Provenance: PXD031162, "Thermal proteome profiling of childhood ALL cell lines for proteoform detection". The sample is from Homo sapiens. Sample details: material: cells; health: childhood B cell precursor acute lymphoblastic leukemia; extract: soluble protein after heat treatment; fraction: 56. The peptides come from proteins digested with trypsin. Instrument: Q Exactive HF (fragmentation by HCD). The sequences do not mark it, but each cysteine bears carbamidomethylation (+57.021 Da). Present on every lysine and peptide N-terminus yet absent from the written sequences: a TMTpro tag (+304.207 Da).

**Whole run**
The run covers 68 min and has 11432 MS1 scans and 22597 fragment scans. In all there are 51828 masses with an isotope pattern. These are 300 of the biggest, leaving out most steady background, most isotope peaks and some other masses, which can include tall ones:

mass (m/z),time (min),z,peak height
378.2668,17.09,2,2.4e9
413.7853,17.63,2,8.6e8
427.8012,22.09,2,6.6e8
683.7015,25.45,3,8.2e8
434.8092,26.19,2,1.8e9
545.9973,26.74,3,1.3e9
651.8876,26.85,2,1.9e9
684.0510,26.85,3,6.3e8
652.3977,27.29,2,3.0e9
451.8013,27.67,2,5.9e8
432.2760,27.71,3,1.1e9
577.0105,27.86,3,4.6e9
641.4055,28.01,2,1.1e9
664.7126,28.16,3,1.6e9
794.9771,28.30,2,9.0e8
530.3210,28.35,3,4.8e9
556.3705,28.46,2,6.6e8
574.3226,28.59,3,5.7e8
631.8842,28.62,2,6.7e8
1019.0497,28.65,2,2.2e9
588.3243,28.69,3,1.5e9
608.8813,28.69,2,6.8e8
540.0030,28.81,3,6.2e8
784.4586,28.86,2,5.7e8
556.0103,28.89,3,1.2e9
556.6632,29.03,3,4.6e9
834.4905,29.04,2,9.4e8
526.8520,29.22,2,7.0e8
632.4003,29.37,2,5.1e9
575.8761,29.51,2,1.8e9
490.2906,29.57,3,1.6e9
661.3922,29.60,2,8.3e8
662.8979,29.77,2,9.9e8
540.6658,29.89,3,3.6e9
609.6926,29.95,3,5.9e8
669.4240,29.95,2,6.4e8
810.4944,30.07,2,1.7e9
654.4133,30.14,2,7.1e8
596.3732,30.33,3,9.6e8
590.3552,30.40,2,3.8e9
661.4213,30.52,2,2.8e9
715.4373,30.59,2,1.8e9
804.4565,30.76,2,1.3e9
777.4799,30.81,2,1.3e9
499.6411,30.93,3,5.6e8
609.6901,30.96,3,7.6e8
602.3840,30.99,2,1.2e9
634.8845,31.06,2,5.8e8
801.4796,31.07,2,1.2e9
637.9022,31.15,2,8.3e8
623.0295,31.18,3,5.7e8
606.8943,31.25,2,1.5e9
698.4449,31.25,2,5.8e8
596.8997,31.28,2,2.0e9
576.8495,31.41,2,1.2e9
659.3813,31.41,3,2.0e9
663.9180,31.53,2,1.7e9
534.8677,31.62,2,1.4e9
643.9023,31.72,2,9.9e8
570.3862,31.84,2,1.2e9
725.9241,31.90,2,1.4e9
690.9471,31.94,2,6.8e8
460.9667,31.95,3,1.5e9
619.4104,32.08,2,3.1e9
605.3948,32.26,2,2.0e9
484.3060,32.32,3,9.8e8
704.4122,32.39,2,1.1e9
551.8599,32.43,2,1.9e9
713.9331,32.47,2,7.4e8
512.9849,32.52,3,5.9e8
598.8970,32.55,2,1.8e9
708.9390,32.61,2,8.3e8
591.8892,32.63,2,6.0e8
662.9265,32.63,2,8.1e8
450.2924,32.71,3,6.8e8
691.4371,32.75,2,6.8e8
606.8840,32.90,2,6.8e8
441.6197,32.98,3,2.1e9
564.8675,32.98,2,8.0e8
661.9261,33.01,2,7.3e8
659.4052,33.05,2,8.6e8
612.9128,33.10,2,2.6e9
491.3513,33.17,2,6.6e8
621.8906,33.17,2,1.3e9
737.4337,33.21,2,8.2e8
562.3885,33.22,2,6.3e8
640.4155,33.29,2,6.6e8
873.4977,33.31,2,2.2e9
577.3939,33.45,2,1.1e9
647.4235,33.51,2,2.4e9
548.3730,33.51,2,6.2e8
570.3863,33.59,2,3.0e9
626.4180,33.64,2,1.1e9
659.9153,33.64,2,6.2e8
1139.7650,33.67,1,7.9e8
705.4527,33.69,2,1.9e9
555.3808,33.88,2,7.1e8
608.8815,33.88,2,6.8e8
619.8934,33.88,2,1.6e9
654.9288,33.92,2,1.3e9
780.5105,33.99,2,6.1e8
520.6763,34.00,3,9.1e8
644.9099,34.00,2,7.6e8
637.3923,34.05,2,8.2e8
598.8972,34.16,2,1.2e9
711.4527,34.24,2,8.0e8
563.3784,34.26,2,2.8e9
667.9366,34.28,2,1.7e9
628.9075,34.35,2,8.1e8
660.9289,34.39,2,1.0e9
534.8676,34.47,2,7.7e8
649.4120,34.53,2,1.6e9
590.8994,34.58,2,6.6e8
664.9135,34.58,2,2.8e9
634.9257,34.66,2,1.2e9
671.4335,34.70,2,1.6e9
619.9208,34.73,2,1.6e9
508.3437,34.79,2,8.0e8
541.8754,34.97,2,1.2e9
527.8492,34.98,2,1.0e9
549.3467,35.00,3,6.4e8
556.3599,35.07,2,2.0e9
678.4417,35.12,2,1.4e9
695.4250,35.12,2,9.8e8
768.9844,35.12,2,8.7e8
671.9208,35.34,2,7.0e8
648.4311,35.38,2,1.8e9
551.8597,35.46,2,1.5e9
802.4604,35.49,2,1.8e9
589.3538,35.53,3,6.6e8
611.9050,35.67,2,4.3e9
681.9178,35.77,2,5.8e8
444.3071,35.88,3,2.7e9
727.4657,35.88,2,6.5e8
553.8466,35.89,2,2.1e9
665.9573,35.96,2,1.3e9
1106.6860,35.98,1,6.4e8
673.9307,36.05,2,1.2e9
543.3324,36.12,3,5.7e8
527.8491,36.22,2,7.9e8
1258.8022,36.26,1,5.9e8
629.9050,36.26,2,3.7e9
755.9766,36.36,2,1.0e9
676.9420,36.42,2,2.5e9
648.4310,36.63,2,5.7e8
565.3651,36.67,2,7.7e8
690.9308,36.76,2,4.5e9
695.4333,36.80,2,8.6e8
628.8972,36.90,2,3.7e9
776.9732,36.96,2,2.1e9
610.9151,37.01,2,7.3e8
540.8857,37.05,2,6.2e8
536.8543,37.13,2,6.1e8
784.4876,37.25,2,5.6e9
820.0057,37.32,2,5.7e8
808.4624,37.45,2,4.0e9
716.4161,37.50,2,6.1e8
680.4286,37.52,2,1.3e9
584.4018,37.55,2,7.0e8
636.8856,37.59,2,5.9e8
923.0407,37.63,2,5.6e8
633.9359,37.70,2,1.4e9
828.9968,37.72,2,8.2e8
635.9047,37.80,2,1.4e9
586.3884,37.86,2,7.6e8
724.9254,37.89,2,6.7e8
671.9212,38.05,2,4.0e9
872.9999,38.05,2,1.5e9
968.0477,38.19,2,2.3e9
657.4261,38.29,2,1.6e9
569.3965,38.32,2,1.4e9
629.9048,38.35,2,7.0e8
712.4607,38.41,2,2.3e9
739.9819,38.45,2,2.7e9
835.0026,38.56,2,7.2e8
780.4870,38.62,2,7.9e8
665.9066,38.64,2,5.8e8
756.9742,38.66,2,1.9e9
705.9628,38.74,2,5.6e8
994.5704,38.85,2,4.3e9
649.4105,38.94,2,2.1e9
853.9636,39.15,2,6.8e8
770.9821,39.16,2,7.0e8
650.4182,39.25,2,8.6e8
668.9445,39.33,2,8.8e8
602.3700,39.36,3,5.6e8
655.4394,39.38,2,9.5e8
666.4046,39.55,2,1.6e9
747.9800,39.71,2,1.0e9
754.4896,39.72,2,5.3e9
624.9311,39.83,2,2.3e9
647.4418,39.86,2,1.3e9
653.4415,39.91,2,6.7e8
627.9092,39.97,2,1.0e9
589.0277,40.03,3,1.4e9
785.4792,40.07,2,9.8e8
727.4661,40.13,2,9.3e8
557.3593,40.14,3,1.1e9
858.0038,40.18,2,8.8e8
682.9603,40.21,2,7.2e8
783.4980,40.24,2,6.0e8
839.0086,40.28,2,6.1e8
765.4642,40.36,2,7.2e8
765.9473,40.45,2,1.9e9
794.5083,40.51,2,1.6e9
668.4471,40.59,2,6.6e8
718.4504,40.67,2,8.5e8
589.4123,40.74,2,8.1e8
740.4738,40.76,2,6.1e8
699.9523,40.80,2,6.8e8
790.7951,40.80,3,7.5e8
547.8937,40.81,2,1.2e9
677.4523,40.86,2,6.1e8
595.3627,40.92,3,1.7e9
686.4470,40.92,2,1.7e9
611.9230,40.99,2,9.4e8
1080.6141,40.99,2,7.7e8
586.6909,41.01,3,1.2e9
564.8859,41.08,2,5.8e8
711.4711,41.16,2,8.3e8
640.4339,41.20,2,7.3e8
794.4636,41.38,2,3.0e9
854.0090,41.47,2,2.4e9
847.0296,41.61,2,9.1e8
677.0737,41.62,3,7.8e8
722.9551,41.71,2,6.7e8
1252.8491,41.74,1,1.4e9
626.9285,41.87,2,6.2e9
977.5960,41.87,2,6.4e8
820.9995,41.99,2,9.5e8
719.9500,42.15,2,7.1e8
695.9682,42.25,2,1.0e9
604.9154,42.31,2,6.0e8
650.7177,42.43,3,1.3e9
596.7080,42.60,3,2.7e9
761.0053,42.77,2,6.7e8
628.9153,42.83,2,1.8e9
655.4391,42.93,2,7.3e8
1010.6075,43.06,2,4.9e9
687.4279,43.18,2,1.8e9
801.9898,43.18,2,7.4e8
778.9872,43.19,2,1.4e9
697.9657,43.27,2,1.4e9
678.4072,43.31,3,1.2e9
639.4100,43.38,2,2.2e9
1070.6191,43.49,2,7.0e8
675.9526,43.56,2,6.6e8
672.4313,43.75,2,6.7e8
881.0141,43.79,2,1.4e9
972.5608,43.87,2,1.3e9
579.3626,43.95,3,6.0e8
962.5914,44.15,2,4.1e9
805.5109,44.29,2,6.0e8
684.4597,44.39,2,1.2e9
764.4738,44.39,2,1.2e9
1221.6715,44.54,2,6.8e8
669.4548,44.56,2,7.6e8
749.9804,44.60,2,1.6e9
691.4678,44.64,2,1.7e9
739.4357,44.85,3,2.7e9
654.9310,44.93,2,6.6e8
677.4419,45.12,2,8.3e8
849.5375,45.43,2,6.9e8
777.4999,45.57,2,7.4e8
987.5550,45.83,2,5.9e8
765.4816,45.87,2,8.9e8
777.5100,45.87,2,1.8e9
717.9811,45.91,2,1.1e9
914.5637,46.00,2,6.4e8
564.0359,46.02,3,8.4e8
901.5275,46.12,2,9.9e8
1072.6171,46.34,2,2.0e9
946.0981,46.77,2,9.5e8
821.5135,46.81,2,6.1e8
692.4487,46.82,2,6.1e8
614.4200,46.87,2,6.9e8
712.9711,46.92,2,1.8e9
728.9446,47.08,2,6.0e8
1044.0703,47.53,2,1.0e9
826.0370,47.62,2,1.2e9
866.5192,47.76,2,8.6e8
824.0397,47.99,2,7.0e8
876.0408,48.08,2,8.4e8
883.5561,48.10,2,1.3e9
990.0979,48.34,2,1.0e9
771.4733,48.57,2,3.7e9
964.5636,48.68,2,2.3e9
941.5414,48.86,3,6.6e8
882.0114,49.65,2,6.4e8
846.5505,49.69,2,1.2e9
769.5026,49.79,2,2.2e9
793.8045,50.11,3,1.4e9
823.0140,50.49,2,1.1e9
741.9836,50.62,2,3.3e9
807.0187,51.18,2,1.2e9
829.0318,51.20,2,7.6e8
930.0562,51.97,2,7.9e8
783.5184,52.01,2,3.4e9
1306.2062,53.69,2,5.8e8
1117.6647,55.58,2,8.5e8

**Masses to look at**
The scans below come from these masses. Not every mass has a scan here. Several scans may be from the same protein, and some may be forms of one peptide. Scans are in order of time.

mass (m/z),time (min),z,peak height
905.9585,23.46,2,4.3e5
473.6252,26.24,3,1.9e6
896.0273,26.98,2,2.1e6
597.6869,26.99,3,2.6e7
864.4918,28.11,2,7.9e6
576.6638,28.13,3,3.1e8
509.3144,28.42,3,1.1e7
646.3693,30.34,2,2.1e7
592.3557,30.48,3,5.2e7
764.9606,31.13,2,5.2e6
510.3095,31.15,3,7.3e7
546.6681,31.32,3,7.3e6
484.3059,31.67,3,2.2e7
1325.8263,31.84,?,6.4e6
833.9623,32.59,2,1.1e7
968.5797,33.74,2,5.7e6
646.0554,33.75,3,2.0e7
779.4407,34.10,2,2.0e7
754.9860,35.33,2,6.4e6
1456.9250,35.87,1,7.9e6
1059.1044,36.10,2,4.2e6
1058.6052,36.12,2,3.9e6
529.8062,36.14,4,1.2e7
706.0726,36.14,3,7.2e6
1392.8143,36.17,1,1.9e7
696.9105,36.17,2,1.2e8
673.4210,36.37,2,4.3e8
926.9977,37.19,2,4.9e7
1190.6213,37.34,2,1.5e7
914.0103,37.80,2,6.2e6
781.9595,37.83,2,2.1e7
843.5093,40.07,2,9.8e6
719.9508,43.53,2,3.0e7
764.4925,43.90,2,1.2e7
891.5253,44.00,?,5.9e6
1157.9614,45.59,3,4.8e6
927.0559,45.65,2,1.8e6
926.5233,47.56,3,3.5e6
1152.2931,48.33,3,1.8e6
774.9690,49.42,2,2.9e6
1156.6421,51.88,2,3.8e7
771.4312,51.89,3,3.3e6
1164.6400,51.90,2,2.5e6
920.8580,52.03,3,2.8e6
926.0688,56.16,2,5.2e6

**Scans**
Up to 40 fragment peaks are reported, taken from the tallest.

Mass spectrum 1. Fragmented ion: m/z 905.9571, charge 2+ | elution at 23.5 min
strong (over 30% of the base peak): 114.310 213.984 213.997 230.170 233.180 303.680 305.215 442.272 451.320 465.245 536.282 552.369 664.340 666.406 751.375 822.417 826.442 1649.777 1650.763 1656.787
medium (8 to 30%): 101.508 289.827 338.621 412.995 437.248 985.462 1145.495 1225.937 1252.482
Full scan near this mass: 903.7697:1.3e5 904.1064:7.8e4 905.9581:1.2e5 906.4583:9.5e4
Fragment assignments:
451.320: y1
552.369: y2
666.406: y3
826.442: y4
465.245: b1
536.282: b2
664.340: b3
751.375: b4
822.417: b5
985.462: b6
1145.495: b7
437.248: a1
305.215: tag ion
Ranking:
- CAQSAYCNTK: 0.99
Protein: Myotubularin-related protein 9 (MTMR9, Q96QG7)

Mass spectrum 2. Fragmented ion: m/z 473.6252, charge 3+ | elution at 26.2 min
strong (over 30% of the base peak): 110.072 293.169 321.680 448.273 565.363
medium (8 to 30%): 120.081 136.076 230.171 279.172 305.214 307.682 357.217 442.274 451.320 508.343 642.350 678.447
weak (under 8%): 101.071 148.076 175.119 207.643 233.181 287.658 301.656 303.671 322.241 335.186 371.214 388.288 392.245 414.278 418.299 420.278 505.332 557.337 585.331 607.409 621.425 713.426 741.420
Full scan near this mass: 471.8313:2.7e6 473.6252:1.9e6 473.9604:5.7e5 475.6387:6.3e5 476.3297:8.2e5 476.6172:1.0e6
Fragment assignments:
451.320: y1
508.343: y2
565.363: y3
678.447: y4
448.273: b1
585.331: b2
293.169: b2^2
642.350: b3
321.680: b3^2
741.420: b4
371.214: b4^2
420.278: a1
557.337: a2
713.426: a4
110.072: imm(H)
305.214: tag ion
Ranking:
- E[+14.0157]HGVLGGK: 0.90
Protein: Putative hydrolase DDAH2 (DDAH2, O95865)

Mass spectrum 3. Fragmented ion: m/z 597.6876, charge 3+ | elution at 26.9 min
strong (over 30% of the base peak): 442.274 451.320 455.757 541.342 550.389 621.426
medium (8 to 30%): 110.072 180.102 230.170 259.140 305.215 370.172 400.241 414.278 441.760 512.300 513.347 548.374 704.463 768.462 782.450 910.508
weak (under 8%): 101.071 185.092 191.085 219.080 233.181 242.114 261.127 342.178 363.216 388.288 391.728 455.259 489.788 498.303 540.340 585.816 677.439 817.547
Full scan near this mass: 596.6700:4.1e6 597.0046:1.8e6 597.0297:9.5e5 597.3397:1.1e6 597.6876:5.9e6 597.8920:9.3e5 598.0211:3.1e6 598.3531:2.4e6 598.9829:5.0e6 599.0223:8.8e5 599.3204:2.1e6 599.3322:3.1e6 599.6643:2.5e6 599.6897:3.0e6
Fragment assignments:
451.320: y1
550.389: y2
621.426: y3
768.462: y4
442.274: b1
541.342: b2
363.216: b4^2
782.450: b5
391.728: b5^2
910.508: b6
455.757: b6^2
512.300: b7^2
585.816: b8^2
704.463: y4-CH4SO
817.547: y5-CH4SO
414.278: a1
513.347: a2
185.092: int PS
191.085: int M[+15.9949]A-CO
219.080: int M[+15.9949]A
242.114: int PSG
261.127: int IM[+15.9949]
370.172: int PSGQ
101.071: imm(Q)
110.072: imm(H)
305.215: tag ion
Ranking:
- HVPSGQIM[+15.9949]AVK: 0.99
Protein: Dual specificity mitogen-activated protein kinase kinase 6 (MAP2K6, P52564)

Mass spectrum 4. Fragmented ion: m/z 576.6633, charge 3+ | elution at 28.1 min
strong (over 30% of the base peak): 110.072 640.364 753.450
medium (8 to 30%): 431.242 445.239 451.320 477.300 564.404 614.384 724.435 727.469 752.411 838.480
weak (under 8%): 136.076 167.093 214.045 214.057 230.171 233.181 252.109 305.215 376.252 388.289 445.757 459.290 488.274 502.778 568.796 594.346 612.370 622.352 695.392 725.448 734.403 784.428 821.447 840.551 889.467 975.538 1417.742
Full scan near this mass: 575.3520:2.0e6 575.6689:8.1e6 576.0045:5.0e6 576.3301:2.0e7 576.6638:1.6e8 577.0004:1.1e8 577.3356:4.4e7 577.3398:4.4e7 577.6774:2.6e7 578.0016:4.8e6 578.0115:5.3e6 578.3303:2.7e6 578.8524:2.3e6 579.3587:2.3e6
Fragment assignments:
451.320: y1
564.404: y2
724.435: y3
838.480: y4
975.538: y5
488.274: y5^2
376.252: b1
477.300: b2
640.364: b3
753.450: b4
445.757: b5^2
502.778: b6^2
821.447: y4-NH3
459.290: b2-H2O
622.352: b3-H2O
612.370: a3
725.448: a4
252.109: int HN
110.072: imm(H)
136.076: imm(Y)
305.215: tag ion
Ranking:
- ATYIHNCLK: 0.99
Protein: Vacuolar protein sorting-associated protein VTA1 homolog (VTA1, Q9NP79)

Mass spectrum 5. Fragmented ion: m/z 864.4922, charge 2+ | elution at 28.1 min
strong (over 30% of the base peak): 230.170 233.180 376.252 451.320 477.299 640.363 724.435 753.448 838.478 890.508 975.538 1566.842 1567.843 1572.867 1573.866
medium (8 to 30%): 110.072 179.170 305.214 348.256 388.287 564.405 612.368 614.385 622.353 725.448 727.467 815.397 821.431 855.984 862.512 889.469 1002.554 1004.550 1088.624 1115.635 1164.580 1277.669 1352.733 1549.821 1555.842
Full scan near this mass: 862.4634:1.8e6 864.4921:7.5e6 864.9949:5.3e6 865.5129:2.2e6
The same neutral mass as scan 4, in a different charge state and at about the same time. The peaks in common include that scan's b2, b3, b4, y1, y2, y3, y4 and y5.
Fragment assignments:
451.320: y1
564.405: y2
724.435: y3
838.478: y4
975.538: y5
1088.624: y6
1352.733: y8
376.252: b1
477.299: b2
640.363: b3
753.448: b4
890.508: b5
1004.550: b6
1164.580: b7
1277.669: b8
622.353: b3-H2O
348.256: a1
612.368: a3
725.448: a4
862.512: a5
855.984: precursor-NH3^2
110.072: imm(H)
305.214: tag ion
Ranking:
- ATYIHNCLK: 0.99
Protein: Vacuolar protein sorting-associated protein VTA1 homolog (VTA1, Q9NP79)
Likely also present: STTTGHLIYK, 2+, precursor 865.01. Ions: y2 614.385, y3 727.467, b6 889.469, b7 1002.554, b8 1115.635

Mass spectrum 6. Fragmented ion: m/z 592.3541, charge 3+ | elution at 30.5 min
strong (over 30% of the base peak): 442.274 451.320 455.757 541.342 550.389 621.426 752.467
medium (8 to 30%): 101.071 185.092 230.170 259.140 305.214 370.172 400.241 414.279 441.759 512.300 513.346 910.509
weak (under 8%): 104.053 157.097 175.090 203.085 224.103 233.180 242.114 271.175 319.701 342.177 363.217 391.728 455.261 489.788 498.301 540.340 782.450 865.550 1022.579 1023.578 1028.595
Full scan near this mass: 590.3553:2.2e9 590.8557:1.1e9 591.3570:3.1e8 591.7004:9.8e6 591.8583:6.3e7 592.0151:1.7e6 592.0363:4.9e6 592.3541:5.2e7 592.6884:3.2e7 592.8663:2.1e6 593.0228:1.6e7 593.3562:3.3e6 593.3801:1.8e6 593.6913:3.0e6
Relative to scan 3, this peptide measures about 16.00 Da lighter. The peaks in common include that scan's b5, b5^2, b6, b6^2, b7^2, y1, y2 and y3. Moved by the same mass: that scan's y4 to 752.467.
Fragment assignments:
451.320: y1
550.389: y2
621.426: y3
752.467: y4
865.550: y5
442.274: b1
541.342: b2
271.175: b2^2
319.701: b3^2
363.217: b4^2
782.450: b5
391.728: b5^2
910.509: b6
455.757: b6^2
512.300: b7^2
414.279: a1
513.346: a2
157.097: int PS-CO
175.090: int MA-CO
185.092: int PS
203.085: int MA
224.103: int PSG-H2O
242.114: int PSG
370.172: int PSGQ
101.071: imm(Q)
104.053: imm(M)
305.214: tag ion
Ranking:
- HVPSGQIMAVK: 0.99
Protein: Dual specificity mitogen-activated protein kinase kinase 6 (MAP2K6, P52564)

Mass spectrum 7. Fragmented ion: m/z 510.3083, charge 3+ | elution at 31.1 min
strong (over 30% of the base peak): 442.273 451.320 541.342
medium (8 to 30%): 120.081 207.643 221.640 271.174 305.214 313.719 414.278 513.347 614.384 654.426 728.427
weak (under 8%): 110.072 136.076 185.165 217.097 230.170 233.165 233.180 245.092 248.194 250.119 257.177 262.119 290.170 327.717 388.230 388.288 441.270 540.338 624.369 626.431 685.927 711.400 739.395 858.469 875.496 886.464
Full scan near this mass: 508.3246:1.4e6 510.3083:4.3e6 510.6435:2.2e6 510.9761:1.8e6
Fragment assignments:
451.320: y1
614.384: y2
728.427: y3
875.496: y4
442.273: b1
221.640: b1^2
541.342: b2
271.174: b2^2
654.426: b3
327.717: b3^2
711.400: y3-NH3
858.469: y4-NH3
414.278: a1
513.347: a2
626.431: a3
262.119: int FN
110.072: imm(H)
120.081: imm(F)
136.076: imm(Y)
305.214: tag ion
Ranking:
- HVIFNYK: 0.99
Protein: Calreticulin (CALR, P27797)

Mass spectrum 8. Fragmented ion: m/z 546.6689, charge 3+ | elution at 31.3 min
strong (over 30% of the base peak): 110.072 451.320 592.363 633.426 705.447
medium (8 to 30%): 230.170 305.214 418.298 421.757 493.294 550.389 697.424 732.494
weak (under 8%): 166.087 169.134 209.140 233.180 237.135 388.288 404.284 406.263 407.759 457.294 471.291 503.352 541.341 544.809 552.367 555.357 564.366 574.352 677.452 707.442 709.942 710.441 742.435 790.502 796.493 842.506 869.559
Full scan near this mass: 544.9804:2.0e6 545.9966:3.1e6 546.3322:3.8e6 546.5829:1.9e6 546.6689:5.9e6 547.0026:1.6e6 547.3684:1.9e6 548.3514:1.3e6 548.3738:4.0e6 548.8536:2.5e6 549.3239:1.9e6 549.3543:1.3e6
Fragment assignments:
451.320: y1
550.389: y2
697.424: y3
796.493: y4
406.263: b1
493.294: b2
592.363: b3
705.447: b4
842.506: b5
421.757: b5^2
471.291: b6^2
544.809: b7^2
633.426: y3-CH4SO
732.494: y4-CH4SO
869.559: y5-CH4SO
574.352: b3-H2O
564.366: a3
677.452: a4
209.140: int HV-CO
237.135: int HV
110.072: imm(H)
305.214: tag ion
Ranking:
- TSVLHVM[+15.9949]VK: 0.99
Protein: Pyruvate dehydrogenase phosphatase regulatory subunit, mitochondrial (PDPR, Q8NCN5)

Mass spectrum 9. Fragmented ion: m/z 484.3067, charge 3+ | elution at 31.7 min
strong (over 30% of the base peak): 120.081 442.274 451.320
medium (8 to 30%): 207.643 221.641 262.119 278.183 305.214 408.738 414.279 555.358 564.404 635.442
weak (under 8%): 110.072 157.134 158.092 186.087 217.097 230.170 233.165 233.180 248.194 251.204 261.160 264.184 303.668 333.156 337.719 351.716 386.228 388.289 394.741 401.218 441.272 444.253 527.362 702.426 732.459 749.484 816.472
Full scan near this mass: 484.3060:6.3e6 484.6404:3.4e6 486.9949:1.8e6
Fragment assignments:
451.320: y1
564.404: y2
635.442: y3
749.484: y4
442.274: b1
221.641: b1^2
555.358: b2
278.183: b2^2
702.426: b3
351.716: b3^2
816.472: b4
408.738: b4^2
444.253: b5^2
732.459: y4-NH3
414.279: a1
527.362: a2
158.092: int NA-CO
186.087: int NA
233.165: int IF-CO
261.160: int IF
262.119: int FN
333.156: int FNA
110.072: imm(H)
120.081: imm(F)
305.214: tag ion
Ranking:
- HIFNAIK: 0.99
Protein: Rab5 GDP/GTP exchange factor (RABGEF1, Q9UJ41)

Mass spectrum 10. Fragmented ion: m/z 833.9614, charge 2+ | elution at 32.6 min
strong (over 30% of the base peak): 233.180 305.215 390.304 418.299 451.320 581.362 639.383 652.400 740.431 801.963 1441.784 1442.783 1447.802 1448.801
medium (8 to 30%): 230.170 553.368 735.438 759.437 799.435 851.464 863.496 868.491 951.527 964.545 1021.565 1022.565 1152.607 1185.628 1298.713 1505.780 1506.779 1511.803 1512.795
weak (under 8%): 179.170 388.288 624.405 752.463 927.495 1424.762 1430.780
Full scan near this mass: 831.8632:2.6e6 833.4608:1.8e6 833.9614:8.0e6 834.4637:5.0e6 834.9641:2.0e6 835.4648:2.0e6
Fragment assignments:
451.320: y1
639.383: y3
740.431: y4
868.491: y5
418.299: b1
581.362: b2
652.400: b3
799.435: b4
927.495: b5
851.464: y5-NH3
951.527: y6-CH4SO
1022.565: y7-CH4SO
1185.628: y8-CH4SO
735.438: b4-CH4SO
863.496: b5-CH4SO
964.545: b6-CH4SO
1021.565: b7-CH4SO
1152.607: b8-CH4SO
390.304: a1
553.368: a2
624.405: a3
801.963: precursor-CH4SO^2
305.215: tag ion
Ranking:
- LYAM[+15.9949]QTGMK: 0.99
Protein: Vacuolar protein sorting-associated protein VTA1 homolog (VTA1, Q9NP79)

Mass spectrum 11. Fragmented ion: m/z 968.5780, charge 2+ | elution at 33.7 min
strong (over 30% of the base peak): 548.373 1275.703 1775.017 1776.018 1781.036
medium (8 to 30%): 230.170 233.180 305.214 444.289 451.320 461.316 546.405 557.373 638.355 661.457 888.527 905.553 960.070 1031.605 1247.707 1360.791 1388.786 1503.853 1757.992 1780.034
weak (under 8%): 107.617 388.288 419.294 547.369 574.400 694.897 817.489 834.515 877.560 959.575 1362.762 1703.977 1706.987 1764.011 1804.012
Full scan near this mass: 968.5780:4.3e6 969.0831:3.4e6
Fragment assignments:
451.320: y1
548.373: y2
661.457: y3
1031.605: y7
1362.762: y10
461.316: b1
574.400: b2
834.515: b4
905.553: b5
1275.703: b9
638.355: b9^2
1388.786: b10
694.897: b10^2
1247.707: y9-H2O
557.373: b2-NH3
817.489: b4-NH3
888.527: b5-NH3
546.405: a2
877.560: a5
1360.791: a10
959.575: precursor-H2O^2
960.070: precursor-NH3^2
305.214: tag ion
Ranking:
- RIPYAPSGEIPK: 0.99
Protein: UDP-glucose 6-dehydrogenase (UGDH, O60701)

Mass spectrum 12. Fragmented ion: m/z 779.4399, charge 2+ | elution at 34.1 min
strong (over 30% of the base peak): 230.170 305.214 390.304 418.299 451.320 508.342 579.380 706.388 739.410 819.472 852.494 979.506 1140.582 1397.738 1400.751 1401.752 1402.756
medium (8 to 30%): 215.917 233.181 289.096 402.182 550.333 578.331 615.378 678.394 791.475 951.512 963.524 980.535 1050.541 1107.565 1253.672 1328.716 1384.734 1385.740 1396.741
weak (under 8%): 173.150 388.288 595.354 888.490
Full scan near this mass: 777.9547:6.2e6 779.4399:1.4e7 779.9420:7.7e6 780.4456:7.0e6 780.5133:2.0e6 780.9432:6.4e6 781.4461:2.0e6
Fragment assignments:
451.320: y1
508.342: y2
579.380: y3
739.410: y4
852.494: y5
1140.582: y7
418.299: b1
578.331: b2
706.388: b3
819.472: b4
979.506: b5
1050.541: b6
1107.565: b7
963.524: y6-NH3
390.304: a1
550.333: a2
678.394: a3
791.475: a4
951.512: a5
289.096: int CQ
402.182: int CQL
305.214: tag ion
Ranking:
- LCQLCAGK: 0.99
Protein: Serotransferrin (TF, Q29443, Bos taurus), a common contaminant

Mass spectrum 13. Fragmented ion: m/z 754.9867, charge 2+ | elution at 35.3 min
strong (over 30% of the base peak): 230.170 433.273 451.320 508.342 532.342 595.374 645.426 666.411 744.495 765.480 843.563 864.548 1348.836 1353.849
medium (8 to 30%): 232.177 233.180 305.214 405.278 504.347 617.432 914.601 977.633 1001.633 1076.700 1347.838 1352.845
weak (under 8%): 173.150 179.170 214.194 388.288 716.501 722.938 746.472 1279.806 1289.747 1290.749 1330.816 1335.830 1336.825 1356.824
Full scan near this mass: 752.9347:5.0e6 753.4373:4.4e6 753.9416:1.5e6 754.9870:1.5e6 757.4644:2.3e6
Fragment assignments:
451.320: y1
508.342: y2
595.374: y3
666.411: y4
765.480: y5
864.548: y6
977.633: y7
1076.700: y8
433.273: b1
532.342: b2
645.426: b3
744.495: b4
843.563: b5
914.601: b6
1001.633: b7
405.278: a1
504.347: a2
617.432: a3
716.501: a4
746.472: precursor-NH3^2
305.214: tag ion
Ranking:
- QVIVVASGK: 0.99
Protein: Iron-sulfur cluster transfer protein NUBPL (NUBPL, Q8TB37)

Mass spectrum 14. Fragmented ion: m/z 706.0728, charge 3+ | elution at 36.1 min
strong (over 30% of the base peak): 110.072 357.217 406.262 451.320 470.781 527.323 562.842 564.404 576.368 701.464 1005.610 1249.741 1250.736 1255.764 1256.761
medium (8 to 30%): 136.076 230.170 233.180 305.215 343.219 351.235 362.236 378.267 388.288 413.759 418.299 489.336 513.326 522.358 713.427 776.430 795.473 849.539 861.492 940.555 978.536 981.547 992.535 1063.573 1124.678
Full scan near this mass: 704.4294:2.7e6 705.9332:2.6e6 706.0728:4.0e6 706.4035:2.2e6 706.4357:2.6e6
Fragment assignments:
451.320: y1
564.404: y2
701.464: y3
351.235: y3^2
861.492: y4
992.535: y5
1063.573: y6
418.299: b1
489.336: b2
576.368: b3
713.427: b4
357.217: b4^2
413.759: b5^2
940.555: b6
470.781: b6^2
527.323: b7^2
1124.678: b8
562.842: b8^2
110.072: imm(H)
305.215: tag ion
Ranking:
- LASHLNLAMCHLK: 0.99
Protein: Peptidyl-prolyl cis-trans isomerase FKBP4 (FKBP4, Q02790)

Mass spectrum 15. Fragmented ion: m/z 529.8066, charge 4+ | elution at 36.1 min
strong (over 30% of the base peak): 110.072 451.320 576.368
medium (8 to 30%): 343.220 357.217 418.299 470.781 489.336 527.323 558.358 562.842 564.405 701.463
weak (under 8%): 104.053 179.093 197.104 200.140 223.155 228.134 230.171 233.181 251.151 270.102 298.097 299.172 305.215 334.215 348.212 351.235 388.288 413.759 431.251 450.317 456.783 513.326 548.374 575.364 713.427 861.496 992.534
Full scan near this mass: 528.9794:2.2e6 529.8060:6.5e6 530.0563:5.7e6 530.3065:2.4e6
The same neutral mass as scan 14, at another charge and at about the same time. The peaks in common include scan 14's b7^2, b8^2, y1, y2, y3, y3^2, y4 and y5.
Fragment assignments:
451.320: y1
564.405: y2
701.463: y3
351.235: y3^2
861.496: y4
431.251: y4^2
992.534: y5
418.299: b1
489.336: b2
576.368: b3
713.427: b4
357.217: b4^2
413.759: b5^2
470.781: b6^2
527.323: b7^2
562.842: b8^2
558.358: b3-H2O
348.212: b4-H2O^2
548.374: a3
200.140: int LN-CO
223.155: int HL-CO
228.134: int LN
251.151: int HL
270.102: int CH-CO
298.097: int CH
299.172: int NLA
104.053: imm(M)
110.072: imm(H)
305.215: tag ion
Ranking:
- LASHLNLAMCHLK: 0.99
Protein: Peptidyl-prolyl cis-trans isomerase FKBP4 (FKBP4, Q02790)

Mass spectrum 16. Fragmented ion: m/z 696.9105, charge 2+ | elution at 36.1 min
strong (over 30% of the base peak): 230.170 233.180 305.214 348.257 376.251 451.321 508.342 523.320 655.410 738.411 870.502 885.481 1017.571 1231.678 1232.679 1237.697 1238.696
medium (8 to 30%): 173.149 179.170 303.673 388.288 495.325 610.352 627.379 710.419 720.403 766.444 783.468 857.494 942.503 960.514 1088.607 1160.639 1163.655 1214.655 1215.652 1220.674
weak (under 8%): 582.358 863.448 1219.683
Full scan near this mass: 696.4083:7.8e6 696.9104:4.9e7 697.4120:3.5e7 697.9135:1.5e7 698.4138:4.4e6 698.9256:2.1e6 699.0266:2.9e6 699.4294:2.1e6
Fragment assignments:
451.321: y1
508.342: y2
655.410: y3
783.468: y4
870.502: y5
1017.571: y6
376.251: b1
523.320: b2
610.352: b3
738.411: b4
885.481: b5
942.503: b6
766.444: y4-NH3
720.403: b4-H2O
348.257: a1
495.325: a2
582.358: a3
710.419: a4
305.214: tag ion
Ranking:
- AFSQFGK: 0.99
Protein: Heterogeneous nuclear ribonucleoprotein Q (SYNCRIP, O60506)

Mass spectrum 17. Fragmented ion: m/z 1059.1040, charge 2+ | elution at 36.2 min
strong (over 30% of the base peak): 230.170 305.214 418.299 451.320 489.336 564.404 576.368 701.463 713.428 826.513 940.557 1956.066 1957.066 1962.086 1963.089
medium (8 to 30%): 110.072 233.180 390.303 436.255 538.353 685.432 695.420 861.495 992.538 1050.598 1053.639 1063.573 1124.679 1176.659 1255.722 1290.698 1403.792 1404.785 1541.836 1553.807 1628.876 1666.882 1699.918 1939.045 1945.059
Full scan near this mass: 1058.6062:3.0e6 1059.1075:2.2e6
Fragment assignments:
451.320: y1
564.404: y2
701.463: y3
861.495: y4
992.538: y5
1063.573: y6
1176.659: y7
1290.698: y8
1403.792: y9
418.299: b1
489.336: b2
576.368: b3
713.428: b4
826.513: b5
940.557: b6
1053.639: b7
1124.679: b8
1255.722: b9
695.420: b4-H2O
390.303: a1
685.432: a4
110.072: imm(H)
305.214: tag ion
1404.785: y9 isotope
Ranking:
- LASHLNLAMCHLK with an M+1 precursor: 0.99
Protein: Peptidyl-prolyl cis-trans isomerase FKBP4 (FKBP4, Q02790)

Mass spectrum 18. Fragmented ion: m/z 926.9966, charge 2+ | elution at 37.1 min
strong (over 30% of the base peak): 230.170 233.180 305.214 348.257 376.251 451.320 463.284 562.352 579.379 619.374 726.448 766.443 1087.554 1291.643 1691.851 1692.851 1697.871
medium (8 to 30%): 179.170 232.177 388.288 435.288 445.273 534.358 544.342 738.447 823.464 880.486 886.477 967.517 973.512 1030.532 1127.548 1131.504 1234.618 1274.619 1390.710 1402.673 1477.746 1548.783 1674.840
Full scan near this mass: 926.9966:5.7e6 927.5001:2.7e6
Fragment assignments:
451.320: y1
579.379: y2
726.448: y3
886.477: y4
973.512: y5
1030.532: y6
1087.554: y7
1234.618: y8
1291.643: y9
1390.710: y10
1477.746: y11
376.251: b1
463.284: b2
562.352: b3
619.374: b4
766.443: b5
823.464: b6
880.486: b7
967.517: b8
1127.548: b9
1274.619: b10
1402.673: b11
445.273: b2-H2O
544.342: b3-H2O
348.257: a1
435.288: a2
534.358: a3
738.447: a5
305.214: tag ion
Ranking:
- ASVGFGGSCFQK: 0.99
Protein: UDP-glucose 6-dehydrogenase (UGDH, O60701)

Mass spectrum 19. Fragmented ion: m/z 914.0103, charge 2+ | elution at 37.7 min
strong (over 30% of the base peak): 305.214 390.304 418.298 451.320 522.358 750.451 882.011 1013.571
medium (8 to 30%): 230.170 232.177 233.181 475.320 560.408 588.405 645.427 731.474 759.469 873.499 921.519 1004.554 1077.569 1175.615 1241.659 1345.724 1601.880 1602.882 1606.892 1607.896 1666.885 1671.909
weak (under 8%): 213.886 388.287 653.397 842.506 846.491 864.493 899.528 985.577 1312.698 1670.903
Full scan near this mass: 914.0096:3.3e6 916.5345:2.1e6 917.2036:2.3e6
Fragment assignments:
451.320: y1
522.358: y2
653.397: y3
750.451: y4
864.493: y5
921.519: y6
418.298: b1
475.320: b2
588.405: b3
645.427: b4
759.469: b5
1077.569: b8
1004.554: y7-CH4SO
1175.615: y9-CH4SO
1345.724: y11-CH4SO
842.506: b6-CH4SO
899.528: b7-CH4SO
1013.571: b8-CH4SO
1241.659: b10-CH4SO
1312.698: b11-CH4SO
390.304: a1
560.408: a3
731.474: a5
882.011: precursor-CH4SO^2
305.214: tag ion
Ranking:
- IGLGNM[+15.9949]GNPMAK: 0.99
Protein: 3-hydroxyisobutyrate dehydrogenase, mitochondrial (HIBADH, P31937)

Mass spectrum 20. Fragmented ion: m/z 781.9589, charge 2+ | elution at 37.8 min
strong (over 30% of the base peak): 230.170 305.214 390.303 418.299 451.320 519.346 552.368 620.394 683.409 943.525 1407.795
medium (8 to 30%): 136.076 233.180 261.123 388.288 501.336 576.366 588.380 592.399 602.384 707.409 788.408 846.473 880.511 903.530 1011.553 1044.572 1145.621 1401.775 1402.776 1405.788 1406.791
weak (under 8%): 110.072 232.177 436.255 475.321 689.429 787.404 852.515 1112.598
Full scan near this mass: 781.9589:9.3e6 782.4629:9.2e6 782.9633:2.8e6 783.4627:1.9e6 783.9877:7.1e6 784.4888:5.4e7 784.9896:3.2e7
Fragment assignments:
451.320: y1
552.368: y2
683.409: y3
846.473: y4
943.525: y5
1044.572: y6
1145.621: y7
418.299: b1
519.346: b2
620.394: b3
880.511: b5
1011.553: b6
1112.598: b7
501.336: b2-H2O
602.384: b3-H2O
390.303: a1
592.399: a3
852.515: a5
261.123: int PY
136.076: imm(Y)
305.214: tag ion
Ranking:
- ITTPYMTK: 0.99
Protein: DNA-directed RNA polymerases I, II, and III subunit RPABC2 (POLR2F, P61218)

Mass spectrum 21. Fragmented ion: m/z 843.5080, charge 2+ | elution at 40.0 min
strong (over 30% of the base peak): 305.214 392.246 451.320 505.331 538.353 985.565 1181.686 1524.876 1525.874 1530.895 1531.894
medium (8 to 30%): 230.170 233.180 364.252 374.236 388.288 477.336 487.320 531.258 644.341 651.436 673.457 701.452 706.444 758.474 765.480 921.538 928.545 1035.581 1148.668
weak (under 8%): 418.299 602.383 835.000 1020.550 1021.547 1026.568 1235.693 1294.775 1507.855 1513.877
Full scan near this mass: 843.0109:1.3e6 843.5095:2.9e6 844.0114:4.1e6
Fragment assignments:
451.320: y1
538.353: y2
651.436: y3
765.480: y4
928.545: y5
985.565: y6
1181.686: y8
1294.775: y9
392.246: b1
505.331: b2
602.383: b3
701.452: b4
758.474: b5
921.538: b6
1035.581: b7
1148.668: b8
1235.693: b9
487.320: b2-H2O
364.252: a1
477.336: a2
673.457: a4
835.000: precursor-NH3^2
531.258: int PVGYN
644.341: int PVGYNI
305.214: tag ion
Ranking:
- SLPVGYNISK: 0.99
Protein: DNA-directed RNA polymerase III subunit RPC3 (POLR3C, Q9BUI4)

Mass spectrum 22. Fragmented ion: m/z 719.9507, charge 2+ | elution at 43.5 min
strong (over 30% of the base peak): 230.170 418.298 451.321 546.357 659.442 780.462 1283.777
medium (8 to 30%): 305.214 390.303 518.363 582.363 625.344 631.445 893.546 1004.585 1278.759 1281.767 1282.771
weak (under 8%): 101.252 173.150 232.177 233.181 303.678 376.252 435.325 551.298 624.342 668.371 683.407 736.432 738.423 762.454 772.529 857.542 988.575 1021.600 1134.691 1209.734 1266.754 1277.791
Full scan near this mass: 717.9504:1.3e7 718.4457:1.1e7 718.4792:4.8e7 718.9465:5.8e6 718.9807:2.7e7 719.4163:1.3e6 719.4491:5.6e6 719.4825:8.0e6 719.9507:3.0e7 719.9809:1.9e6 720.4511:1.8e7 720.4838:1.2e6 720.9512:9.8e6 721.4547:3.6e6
Fragment assignments:
451.321: y1
582.363: y2
683.407: y3
780.462: y4
893.546: y5
1021.600: y6
418.298: b1
546.357: b2
659.442: b3
857.542: b5
988.575: b6
762.454: y4-H2O
1004.585: y6-NH3
390.303: a1
518.363: a2
631.445: a3
305.214: tag ion
Ranking:
- LQLPTMK: 0.99
Protein: Receptor-type tyrosine-protein phosphatase kappa (PTPRK, Q15262)

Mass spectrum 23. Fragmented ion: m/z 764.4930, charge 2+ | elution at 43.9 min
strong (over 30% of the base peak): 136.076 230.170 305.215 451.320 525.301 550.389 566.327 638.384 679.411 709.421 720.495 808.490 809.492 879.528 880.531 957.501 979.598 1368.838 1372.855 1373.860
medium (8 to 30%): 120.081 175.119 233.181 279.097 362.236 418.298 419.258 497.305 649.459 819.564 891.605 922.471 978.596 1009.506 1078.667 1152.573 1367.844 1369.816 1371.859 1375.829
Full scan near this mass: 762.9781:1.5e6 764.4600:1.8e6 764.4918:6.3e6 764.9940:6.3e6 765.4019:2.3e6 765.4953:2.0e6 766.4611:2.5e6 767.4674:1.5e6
Fragment assignments:
451.320: y1
550.389: y2
649.459: y3
720.495: y4
819.564: y5
362.236: b1
525.301: b2
638.384: b3
709.421: b4
808.490: b5
879.528: b6
978.596: b7
497.305: a2
136.076: imm(Y)
305.215: tag ion
Ranking:
- GYLAVAVVK: 0.99
Protein: Serotransferrin (TF, Q29443, Bos taurus), a common contaminant

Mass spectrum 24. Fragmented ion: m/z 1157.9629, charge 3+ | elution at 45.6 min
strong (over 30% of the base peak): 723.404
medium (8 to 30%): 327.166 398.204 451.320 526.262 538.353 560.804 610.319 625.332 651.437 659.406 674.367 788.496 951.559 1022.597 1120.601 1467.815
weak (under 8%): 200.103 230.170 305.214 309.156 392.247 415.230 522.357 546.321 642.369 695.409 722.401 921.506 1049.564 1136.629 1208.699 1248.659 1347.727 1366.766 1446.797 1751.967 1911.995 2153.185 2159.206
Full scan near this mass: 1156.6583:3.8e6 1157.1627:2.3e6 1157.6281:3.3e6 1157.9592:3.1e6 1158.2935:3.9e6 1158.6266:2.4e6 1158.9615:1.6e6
Fragment assignments:
451.320: y1
538.353: y2
651.437: y3
788.496: y4
951.559: y5
1022.597: y6
1208.699: y8
1366.766: y10
1467.815: y11
1751.967: y15
1911.995: y16
392.247: b1
610.319: b3
723.404: b4
921.506: b6
1049.564: b7
1120.601: b8
1248.659: b9
1347.727: b10
1446.797: b11
546.321: b3-CH4SO
659.406: b4-CH4SO
695.409: a4
200.103: int QA
309.156: int PTQ-H2O
327.166: int PTQ
398.204: int PTQA
526.262: int PTQAQ
625.332: int PTQAQV
305.214: tag ion
Ranking:
- SM[+15.9949]ALPTQAQVVICGGGITGTSVAYHLSK with an M+1 precursor: 0.99
Protein: Pyruvate dehydrogenase phosphatase regulatory subunit, mitochondrial (PDPR, Q8NCN5)

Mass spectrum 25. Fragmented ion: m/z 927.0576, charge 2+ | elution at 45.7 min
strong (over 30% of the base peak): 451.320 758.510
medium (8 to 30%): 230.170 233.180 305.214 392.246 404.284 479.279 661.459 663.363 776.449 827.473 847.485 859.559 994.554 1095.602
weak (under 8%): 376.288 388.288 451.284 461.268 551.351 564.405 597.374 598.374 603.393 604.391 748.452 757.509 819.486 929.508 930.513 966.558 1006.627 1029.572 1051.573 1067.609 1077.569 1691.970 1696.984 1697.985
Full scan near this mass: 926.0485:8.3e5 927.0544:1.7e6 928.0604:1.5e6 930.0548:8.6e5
Fragment assignments:
451.320: y1
564.405: y2
661.459: y3
758.510: y4
859.559: y5
1006.627: y6
392.246: b1
479.279: b2
663.363: b4
776.449: b5
847.485: b6
994.554: b7
1095.602: b8
461.268: b2-H2O
451.284: a2
748.452: a5
819.486: a6
966.558: a7
1067.609: a8
305.214: tag ion
Ranking:
- SSPSLAFTPPIK: 0.99
Protein: Nucleoporin NUP35 (NUP35, Q8NFH5)

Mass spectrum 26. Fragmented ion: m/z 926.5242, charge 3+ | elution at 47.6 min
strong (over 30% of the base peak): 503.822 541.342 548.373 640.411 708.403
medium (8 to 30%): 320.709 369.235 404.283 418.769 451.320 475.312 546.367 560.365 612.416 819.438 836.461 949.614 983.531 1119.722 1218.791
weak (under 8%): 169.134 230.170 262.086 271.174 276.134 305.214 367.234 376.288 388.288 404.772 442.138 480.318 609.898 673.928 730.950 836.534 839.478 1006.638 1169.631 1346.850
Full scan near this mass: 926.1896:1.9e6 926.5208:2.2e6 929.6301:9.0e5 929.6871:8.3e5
Fragment assignments:
451.320: y1
548.373: y2
708.403: y3
836.461: y4
983.531: y5
1169.631: y7
404.283: b1
541.342: b2
271.174: b2^2
640.411: b3
320.709: b3^2
369.235: b4^2
836.534: b5
418.769: b5^2
949.614: b6
475.312: b6^2
1006.638: b7
503.822: b7^2
1119.722: b8
560.365: b8^2
1218.791: b9
609.898: b9^2
1346.850: b10
673.928: b10^2
730.950: b11^2
819.438: y4-NH3
839.478: b13-NH3^2
376.288: a1
612.416: a3
262.086: int NM[+15.9949]
276.134: int FQ
367.234: int PVLG
480.318: int PVLGL
305.214: tag ion
Ranking:
- VHVPVLGLVQNM[+15.9949]SVFQCPK with an M+1 precursor: 0.99
Protein: Iron-sulfur cluster transfer protein NUBPL (NUBPL, Q8TB37)

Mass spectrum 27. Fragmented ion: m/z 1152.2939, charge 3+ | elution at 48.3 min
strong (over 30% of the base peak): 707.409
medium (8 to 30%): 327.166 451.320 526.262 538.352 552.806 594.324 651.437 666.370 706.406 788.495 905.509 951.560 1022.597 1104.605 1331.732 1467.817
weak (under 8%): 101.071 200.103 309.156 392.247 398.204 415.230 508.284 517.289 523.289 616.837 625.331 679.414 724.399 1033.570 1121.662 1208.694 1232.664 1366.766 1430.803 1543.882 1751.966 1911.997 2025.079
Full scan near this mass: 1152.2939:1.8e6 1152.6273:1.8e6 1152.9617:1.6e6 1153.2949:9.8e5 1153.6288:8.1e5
Fragment assignments:
451.320: y1
538.352: y2
651.437: y3
788.495: y4
951.560: y5
1022.597: y6
1121.662: y7
1208.694: y8
1366.766: y10
1467.817: y11
1751.966: y15
1911.997: y16
2025.079: y17
392.247: b1
523.289: b2
594.324: b3
707.409: b4
905.509: b6
1033.570: b7
1104.605: b8
1232.664: b9
1331.732: b10
1430.803: b11
1543.882: b12
679.414: a4
200.103: int QA
309.156: int PTQ-H2O
327.166: int PTQ
398.204: int PTQA
526.262: int PTQAQ
625.331: int PTQAQV
101.071: imm(Q)
Ranking:
- SMALPTQAQVVICGGGITGTSVAYHLSK: 0.99
Protein: Pyruvate dehydrogenase phosphatase regulatory subunit, mitochondrial (PDPR, Q8NCN5)

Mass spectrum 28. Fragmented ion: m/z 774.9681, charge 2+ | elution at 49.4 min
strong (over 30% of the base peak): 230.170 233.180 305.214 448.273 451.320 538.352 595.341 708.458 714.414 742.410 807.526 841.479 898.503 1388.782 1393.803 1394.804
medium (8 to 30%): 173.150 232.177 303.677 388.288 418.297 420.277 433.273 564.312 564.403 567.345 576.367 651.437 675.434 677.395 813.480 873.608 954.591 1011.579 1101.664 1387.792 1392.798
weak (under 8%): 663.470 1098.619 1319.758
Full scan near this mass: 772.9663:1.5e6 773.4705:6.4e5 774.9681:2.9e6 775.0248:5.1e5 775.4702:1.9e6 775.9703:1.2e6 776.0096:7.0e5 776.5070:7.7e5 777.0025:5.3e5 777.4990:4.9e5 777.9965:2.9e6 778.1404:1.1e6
Fragment assignments:
451.320: y1
538.352: y2
651.437: y3
708.458: y4
807.526: y5
954.591: y6
1101.664: y7
448.273: b1
595.341: b2
742.410: b3
841.479: b4
898.503: b5
1011.579: b6
1098.619: b7
420.277: a1
567.345: a2
714.414: a3
813.480: a4
305.214: tag ion
Ranking:
- E[+14.0157]FFVGLSK: 0.90
Protein: Putative hydrolase DDAH2 (DDAH2, O95865) (or a close relative)

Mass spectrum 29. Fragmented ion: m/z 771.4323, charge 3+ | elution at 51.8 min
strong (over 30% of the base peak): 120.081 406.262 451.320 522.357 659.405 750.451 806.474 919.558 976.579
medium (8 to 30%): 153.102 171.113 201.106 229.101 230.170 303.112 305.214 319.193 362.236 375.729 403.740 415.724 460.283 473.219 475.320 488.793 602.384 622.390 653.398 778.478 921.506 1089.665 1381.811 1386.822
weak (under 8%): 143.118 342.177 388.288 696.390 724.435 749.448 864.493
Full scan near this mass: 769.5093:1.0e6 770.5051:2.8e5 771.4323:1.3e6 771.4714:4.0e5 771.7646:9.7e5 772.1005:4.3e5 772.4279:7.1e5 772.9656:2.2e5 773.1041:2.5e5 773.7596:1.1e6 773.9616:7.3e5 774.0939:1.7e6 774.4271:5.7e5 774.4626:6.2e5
Against scan 19, this peptide measures about 485.27 Da heavier. Shared peaks include scan 19's y1, y2, y3, y4 and y5.
Fragment assignments:
451.320: y1
522.357: y2
653.398: y3
750.451: y4
375.729: y4^2
864.493: y5
406.262: b1
602.384: b3
659.405: b4
806.474: b5
919.558: b6
976.579: b7
1089.665: b8
475.320: a2
778.478: a5
143.118: int IG-CO
171.113: int IG
201.106: int PM-CO
229.101: int PM
303.112: int GNM
342.177: int GLGN
120.081: imm(F)
305.214: tag ion
Ranking:
- TPVGFIGLGNMGNPMAK: 0.99
Protein: 3-hydroxyisobutyrate dehydrogenase, mitochondrial (HIBADH, P31937)

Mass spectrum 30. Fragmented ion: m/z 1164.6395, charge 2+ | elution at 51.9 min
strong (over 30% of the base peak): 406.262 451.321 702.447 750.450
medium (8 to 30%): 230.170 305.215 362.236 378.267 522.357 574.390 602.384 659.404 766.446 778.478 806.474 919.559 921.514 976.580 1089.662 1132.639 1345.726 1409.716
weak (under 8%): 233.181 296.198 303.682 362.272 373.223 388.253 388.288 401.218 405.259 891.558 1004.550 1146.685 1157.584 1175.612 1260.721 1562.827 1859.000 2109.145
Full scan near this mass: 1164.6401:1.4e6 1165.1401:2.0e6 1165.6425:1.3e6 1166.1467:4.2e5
Relative to scan 29, the neutral mass is about 15.99 Da heavier. The peaks in common include that scan's b4, b5, b6, b7, b8, y1, y2 and y4.
Fragment assignments:
451.321: y1
522.357: y2
750.450: y4
921.514: y6
1409.716: y11
406.262: b1
602.384: b3
659.404: b4
806.474: b5
919.559: b6
976.580: b7
1089.662: b8
1146.685: b9
1260.721: b10
1004.550: y7-CH4SO
1175.612: y9-CH4SO
1345.726: y11-CH4SO
378.267: a1
574.390: a3
778.478: a5
891.558: a6
1132.639: precursor-CH4SO^2
401.218: int PVGF
305.215: tag ion
Ranking:
- TPVGFIGLGNM[+15.9949]GNPMAK: 0.90
- TPVGFIGLGNMGNPM[+15.9949]AK: 0.10
Protein: 3-hydroxyisobutyrate dehydrogenase, mitochondrial (HIBADH, P31937)

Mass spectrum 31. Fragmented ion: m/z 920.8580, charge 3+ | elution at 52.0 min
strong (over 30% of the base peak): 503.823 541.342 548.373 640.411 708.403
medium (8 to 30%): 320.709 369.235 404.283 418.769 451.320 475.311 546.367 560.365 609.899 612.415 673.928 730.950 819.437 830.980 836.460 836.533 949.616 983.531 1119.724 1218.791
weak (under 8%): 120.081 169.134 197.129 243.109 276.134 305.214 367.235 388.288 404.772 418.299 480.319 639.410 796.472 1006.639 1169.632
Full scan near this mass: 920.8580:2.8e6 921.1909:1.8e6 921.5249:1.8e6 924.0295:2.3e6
Fragment assignments:
451.320: y1
548.373: y2
708.403: y3
836.460: y4
983.531: y5
1169.632: y7
404.283: b1
541.342: b2
640.411: b3
320.709: b3^2
369.235: b4^2
836.533: b5
418.769: b5^2
949.616: b6
475.311: b6^2
1006.639: b7
503.823: b7^2
1119.724: b8
560.365: b8^2
1218.791: b9
609.899: b9^2
673.928: b10^2
730.950: b11^2
796.472: b12^2
819.437: y4-NH3
830.980: b13-H2O^2
612.415: a3
169.134: int VP-CO
197.129: int VP
243.109: int QN
276.134: int FQ
367.235: int PVLG
480.319: int PVLGL
120.081: imm(F)
305.214: tag ion
Ranking:
- VHVPVLGLVQNMSVFQCPK: 0.99
Protein: Iron-sulfur cluster transfer protein NUBPL (NUBPL, Q8TB37)

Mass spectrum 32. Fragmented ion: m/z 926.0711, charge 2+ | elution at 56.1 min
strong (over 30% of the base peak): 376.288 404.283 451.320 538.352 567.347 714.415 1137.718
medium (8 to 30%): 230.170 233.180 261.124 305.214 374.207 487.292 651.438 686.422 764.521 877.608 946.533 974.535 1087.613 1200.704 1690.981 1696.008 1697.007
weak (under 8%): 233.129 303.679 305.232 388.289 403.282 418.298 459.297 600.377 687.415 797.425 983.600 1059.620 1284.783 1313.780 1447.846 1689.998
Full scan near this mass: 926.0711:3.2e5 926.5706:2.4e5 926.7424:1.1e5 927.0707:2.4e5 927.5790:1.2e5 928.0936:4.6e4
Fragment assignments:
451.320: y1
538.352: y2
651.438: y3
764.521: y4
877.608: y5
1137.718: y7
1284.783: y8
1447.846: y9
404.283: b1
567.347: b2
714.415: b3
974.535: b5
1087.613: b6
1200.704: b7
1313.780: b8
376.288: a1
686.422: a3
946.533: a5
1059.620: a6
233.129: int PY-CO
261.124: int PY
374.207: int PYL
487.292: int PYLL
600.377: int PYLLI
305.214: tag ion
Ranking:
- VYFPYLLISK: 0.99
Protein: DNA polymerase delta catalytic subunit (POLD1, P28340)

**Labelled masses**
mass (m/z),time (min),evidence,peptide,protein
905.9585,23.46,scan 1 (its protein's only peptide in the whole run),CAQSAYCNTK,MTMR9 (rests on one peptide)
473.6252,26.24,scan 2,E[+14.0157]HGVLGGK,DDAH2
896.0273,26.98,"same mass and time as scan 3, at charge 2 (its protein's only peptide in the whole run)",HVPSGQIM[+15.9949]AVK,MAP2K6 (rests on one peptide)
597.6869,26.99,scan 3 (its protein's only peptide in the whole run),HVPSGQIM[+15.9949]AVK,MAP2K6 (rests on one peptide)
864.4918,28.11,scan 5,ATYIHNCLK,VTA1
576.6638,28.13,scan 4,ATYIHNCLK,VTA1
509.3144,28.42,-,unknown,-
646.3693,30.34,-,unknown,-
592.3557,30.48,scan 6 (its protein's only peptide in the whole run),HVPSGQIMAVK,MAP2K6 (rests on one peptide)
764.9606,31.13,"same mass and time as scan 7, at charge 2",HVIFNYK,CALR
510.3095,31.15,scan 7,HVIFNYK,CALR
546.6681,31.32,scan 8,TSVLHVM[+15.9949]VK,PDPR
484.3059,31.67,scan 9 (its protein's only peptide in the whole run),HIFNAIK,RABGEF1 (rests on one peptide)
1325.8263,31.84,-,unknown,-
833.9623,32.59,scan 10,LYAM[+15.9949]QTGMK,VTA1
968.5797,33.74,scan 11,RIPYAPSGEIPK,UGDH
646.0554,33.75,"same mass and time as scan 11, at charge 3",RIPYAPSGEIPK,UGDH
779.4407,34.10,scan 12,LCQLCAGK,"TF of Bos taurus, a contaminant"
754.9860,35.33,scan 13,QVIVVASGK,NUBPL
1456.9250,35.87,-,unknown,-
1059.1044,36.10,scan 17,LASHLNLAMCHLK with an M+1 precursor,FKBP4
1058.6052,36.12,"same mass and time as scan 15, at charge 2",LASHLNLAMCHLK,FKBP4
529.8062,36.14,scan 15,LASHLNLAMCHLK,FKBP4
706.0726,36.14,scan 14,LASHLNLAMCHLK,FKBP4
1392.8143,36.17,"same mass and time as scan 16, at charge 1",AFSQFGK,SYNCRIP
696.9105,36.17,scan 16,AFSQFGK,SYNCRIP
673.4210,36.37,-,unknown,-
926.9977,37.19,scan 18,ASVGFGGSCFQK,UGDH
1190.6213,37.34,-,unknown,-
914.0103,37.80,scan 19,IGLGNM[+15.9949]GNPMAK,HIBADH
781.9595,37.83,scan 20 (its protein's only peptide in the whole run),ITTPYMTK,POLR2F (rests on one peptide)
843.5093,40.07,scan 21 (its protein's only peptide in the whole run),SLPVGYNISK,POLR3C (rests on one peptide)
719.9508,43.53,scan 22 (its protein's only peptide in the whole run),LQLPTMK,PTPRK (rests on one peptide)
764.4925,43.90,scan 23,GYLAVAVVK,"TF of Bos taurus, a contaminant"
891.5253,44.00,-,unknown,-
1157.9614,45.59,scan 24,SM[+15.9949]ALPTQAQVVICGGGITGTSVAYHLSK with an M+1 precursor,PDPR
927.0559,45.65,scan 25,SSPSLAFTPPIK,NUP35
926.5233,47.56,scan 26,VHVPVLGLVQNM[+15.9949]SVFQCPK with an M+1 precursor,NUBPL
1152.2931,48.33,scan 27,SMALPTQAQVVICGGGITGTSVAYHLSK,PDPR
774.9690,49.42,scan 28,E[+14.0157]FFVGLSK,DDAH2 (or a close relative)
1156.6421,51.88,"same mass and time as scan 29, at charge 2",TPVGFIGLGNMGNPMAK,HIBADH
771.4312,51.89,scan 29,TPVGFIGLGNMGNPMAK,HIBADH
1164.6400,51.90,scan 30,TPVGFIGLGNM[+15.9949]GNPMAK (site uncertain),HIBADH
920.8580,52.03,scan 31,VHVPVLGLVQNMSVFQCPK,NUBPL
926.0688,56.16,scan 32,VYFPYLLISK,POLD1

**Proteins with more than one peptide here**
- Scans 2 and 28: 2 peptides of Putative hydrolase DDAH2 (DDAH2, O95865). These scans cover residues 44-51 and 135-142 of its 285 residues. 1 of the peptides could also come from a close relative.
- Scans 4, 5 and 10: 2 peptides of Vacuolar protein sorting-associated protein VTA1 homolog (VTA1, Q9NP79). These scans cover residues 40-48 and 149-157 of its 307 residues.
- Scans 8, 24 and 27: 2 peptides of Pyruvate dehydrogenase phosphatase regulatory subunit, mitochondrial (PDPR, Q8NCN5). These scans cover residues 36-63 and 210-218 of its 879 residues.
- Scans 11 and 18: 2 peptides of UDP-glucose 6-dehydrogenase (UGDH, O60701). These scans cover residues 268-279 and 470-481 of its 494 residues.
- Scans 12 and 23: 2 peptides of Serotransferrin (TF, Q29443, Bos taurus), a common contaminant. These scans cover residues 188-195 and 448-456 of its 704 residues.
- Scans 13, 26 and 31: 2 peptides of Iron-sulfur cluster transfer protein NUBPL (NUBPL, Q8TB37). These scans cover residues 68-76 and 228-246 of its 319 residues.
- Scans 19, 29 and 30: 2 peptides of 3-hydroxyisobutyrate dehydrogenase, mitochondrial (HIBADH, P31937). These scans cover residues 40-56 of its 336 residues.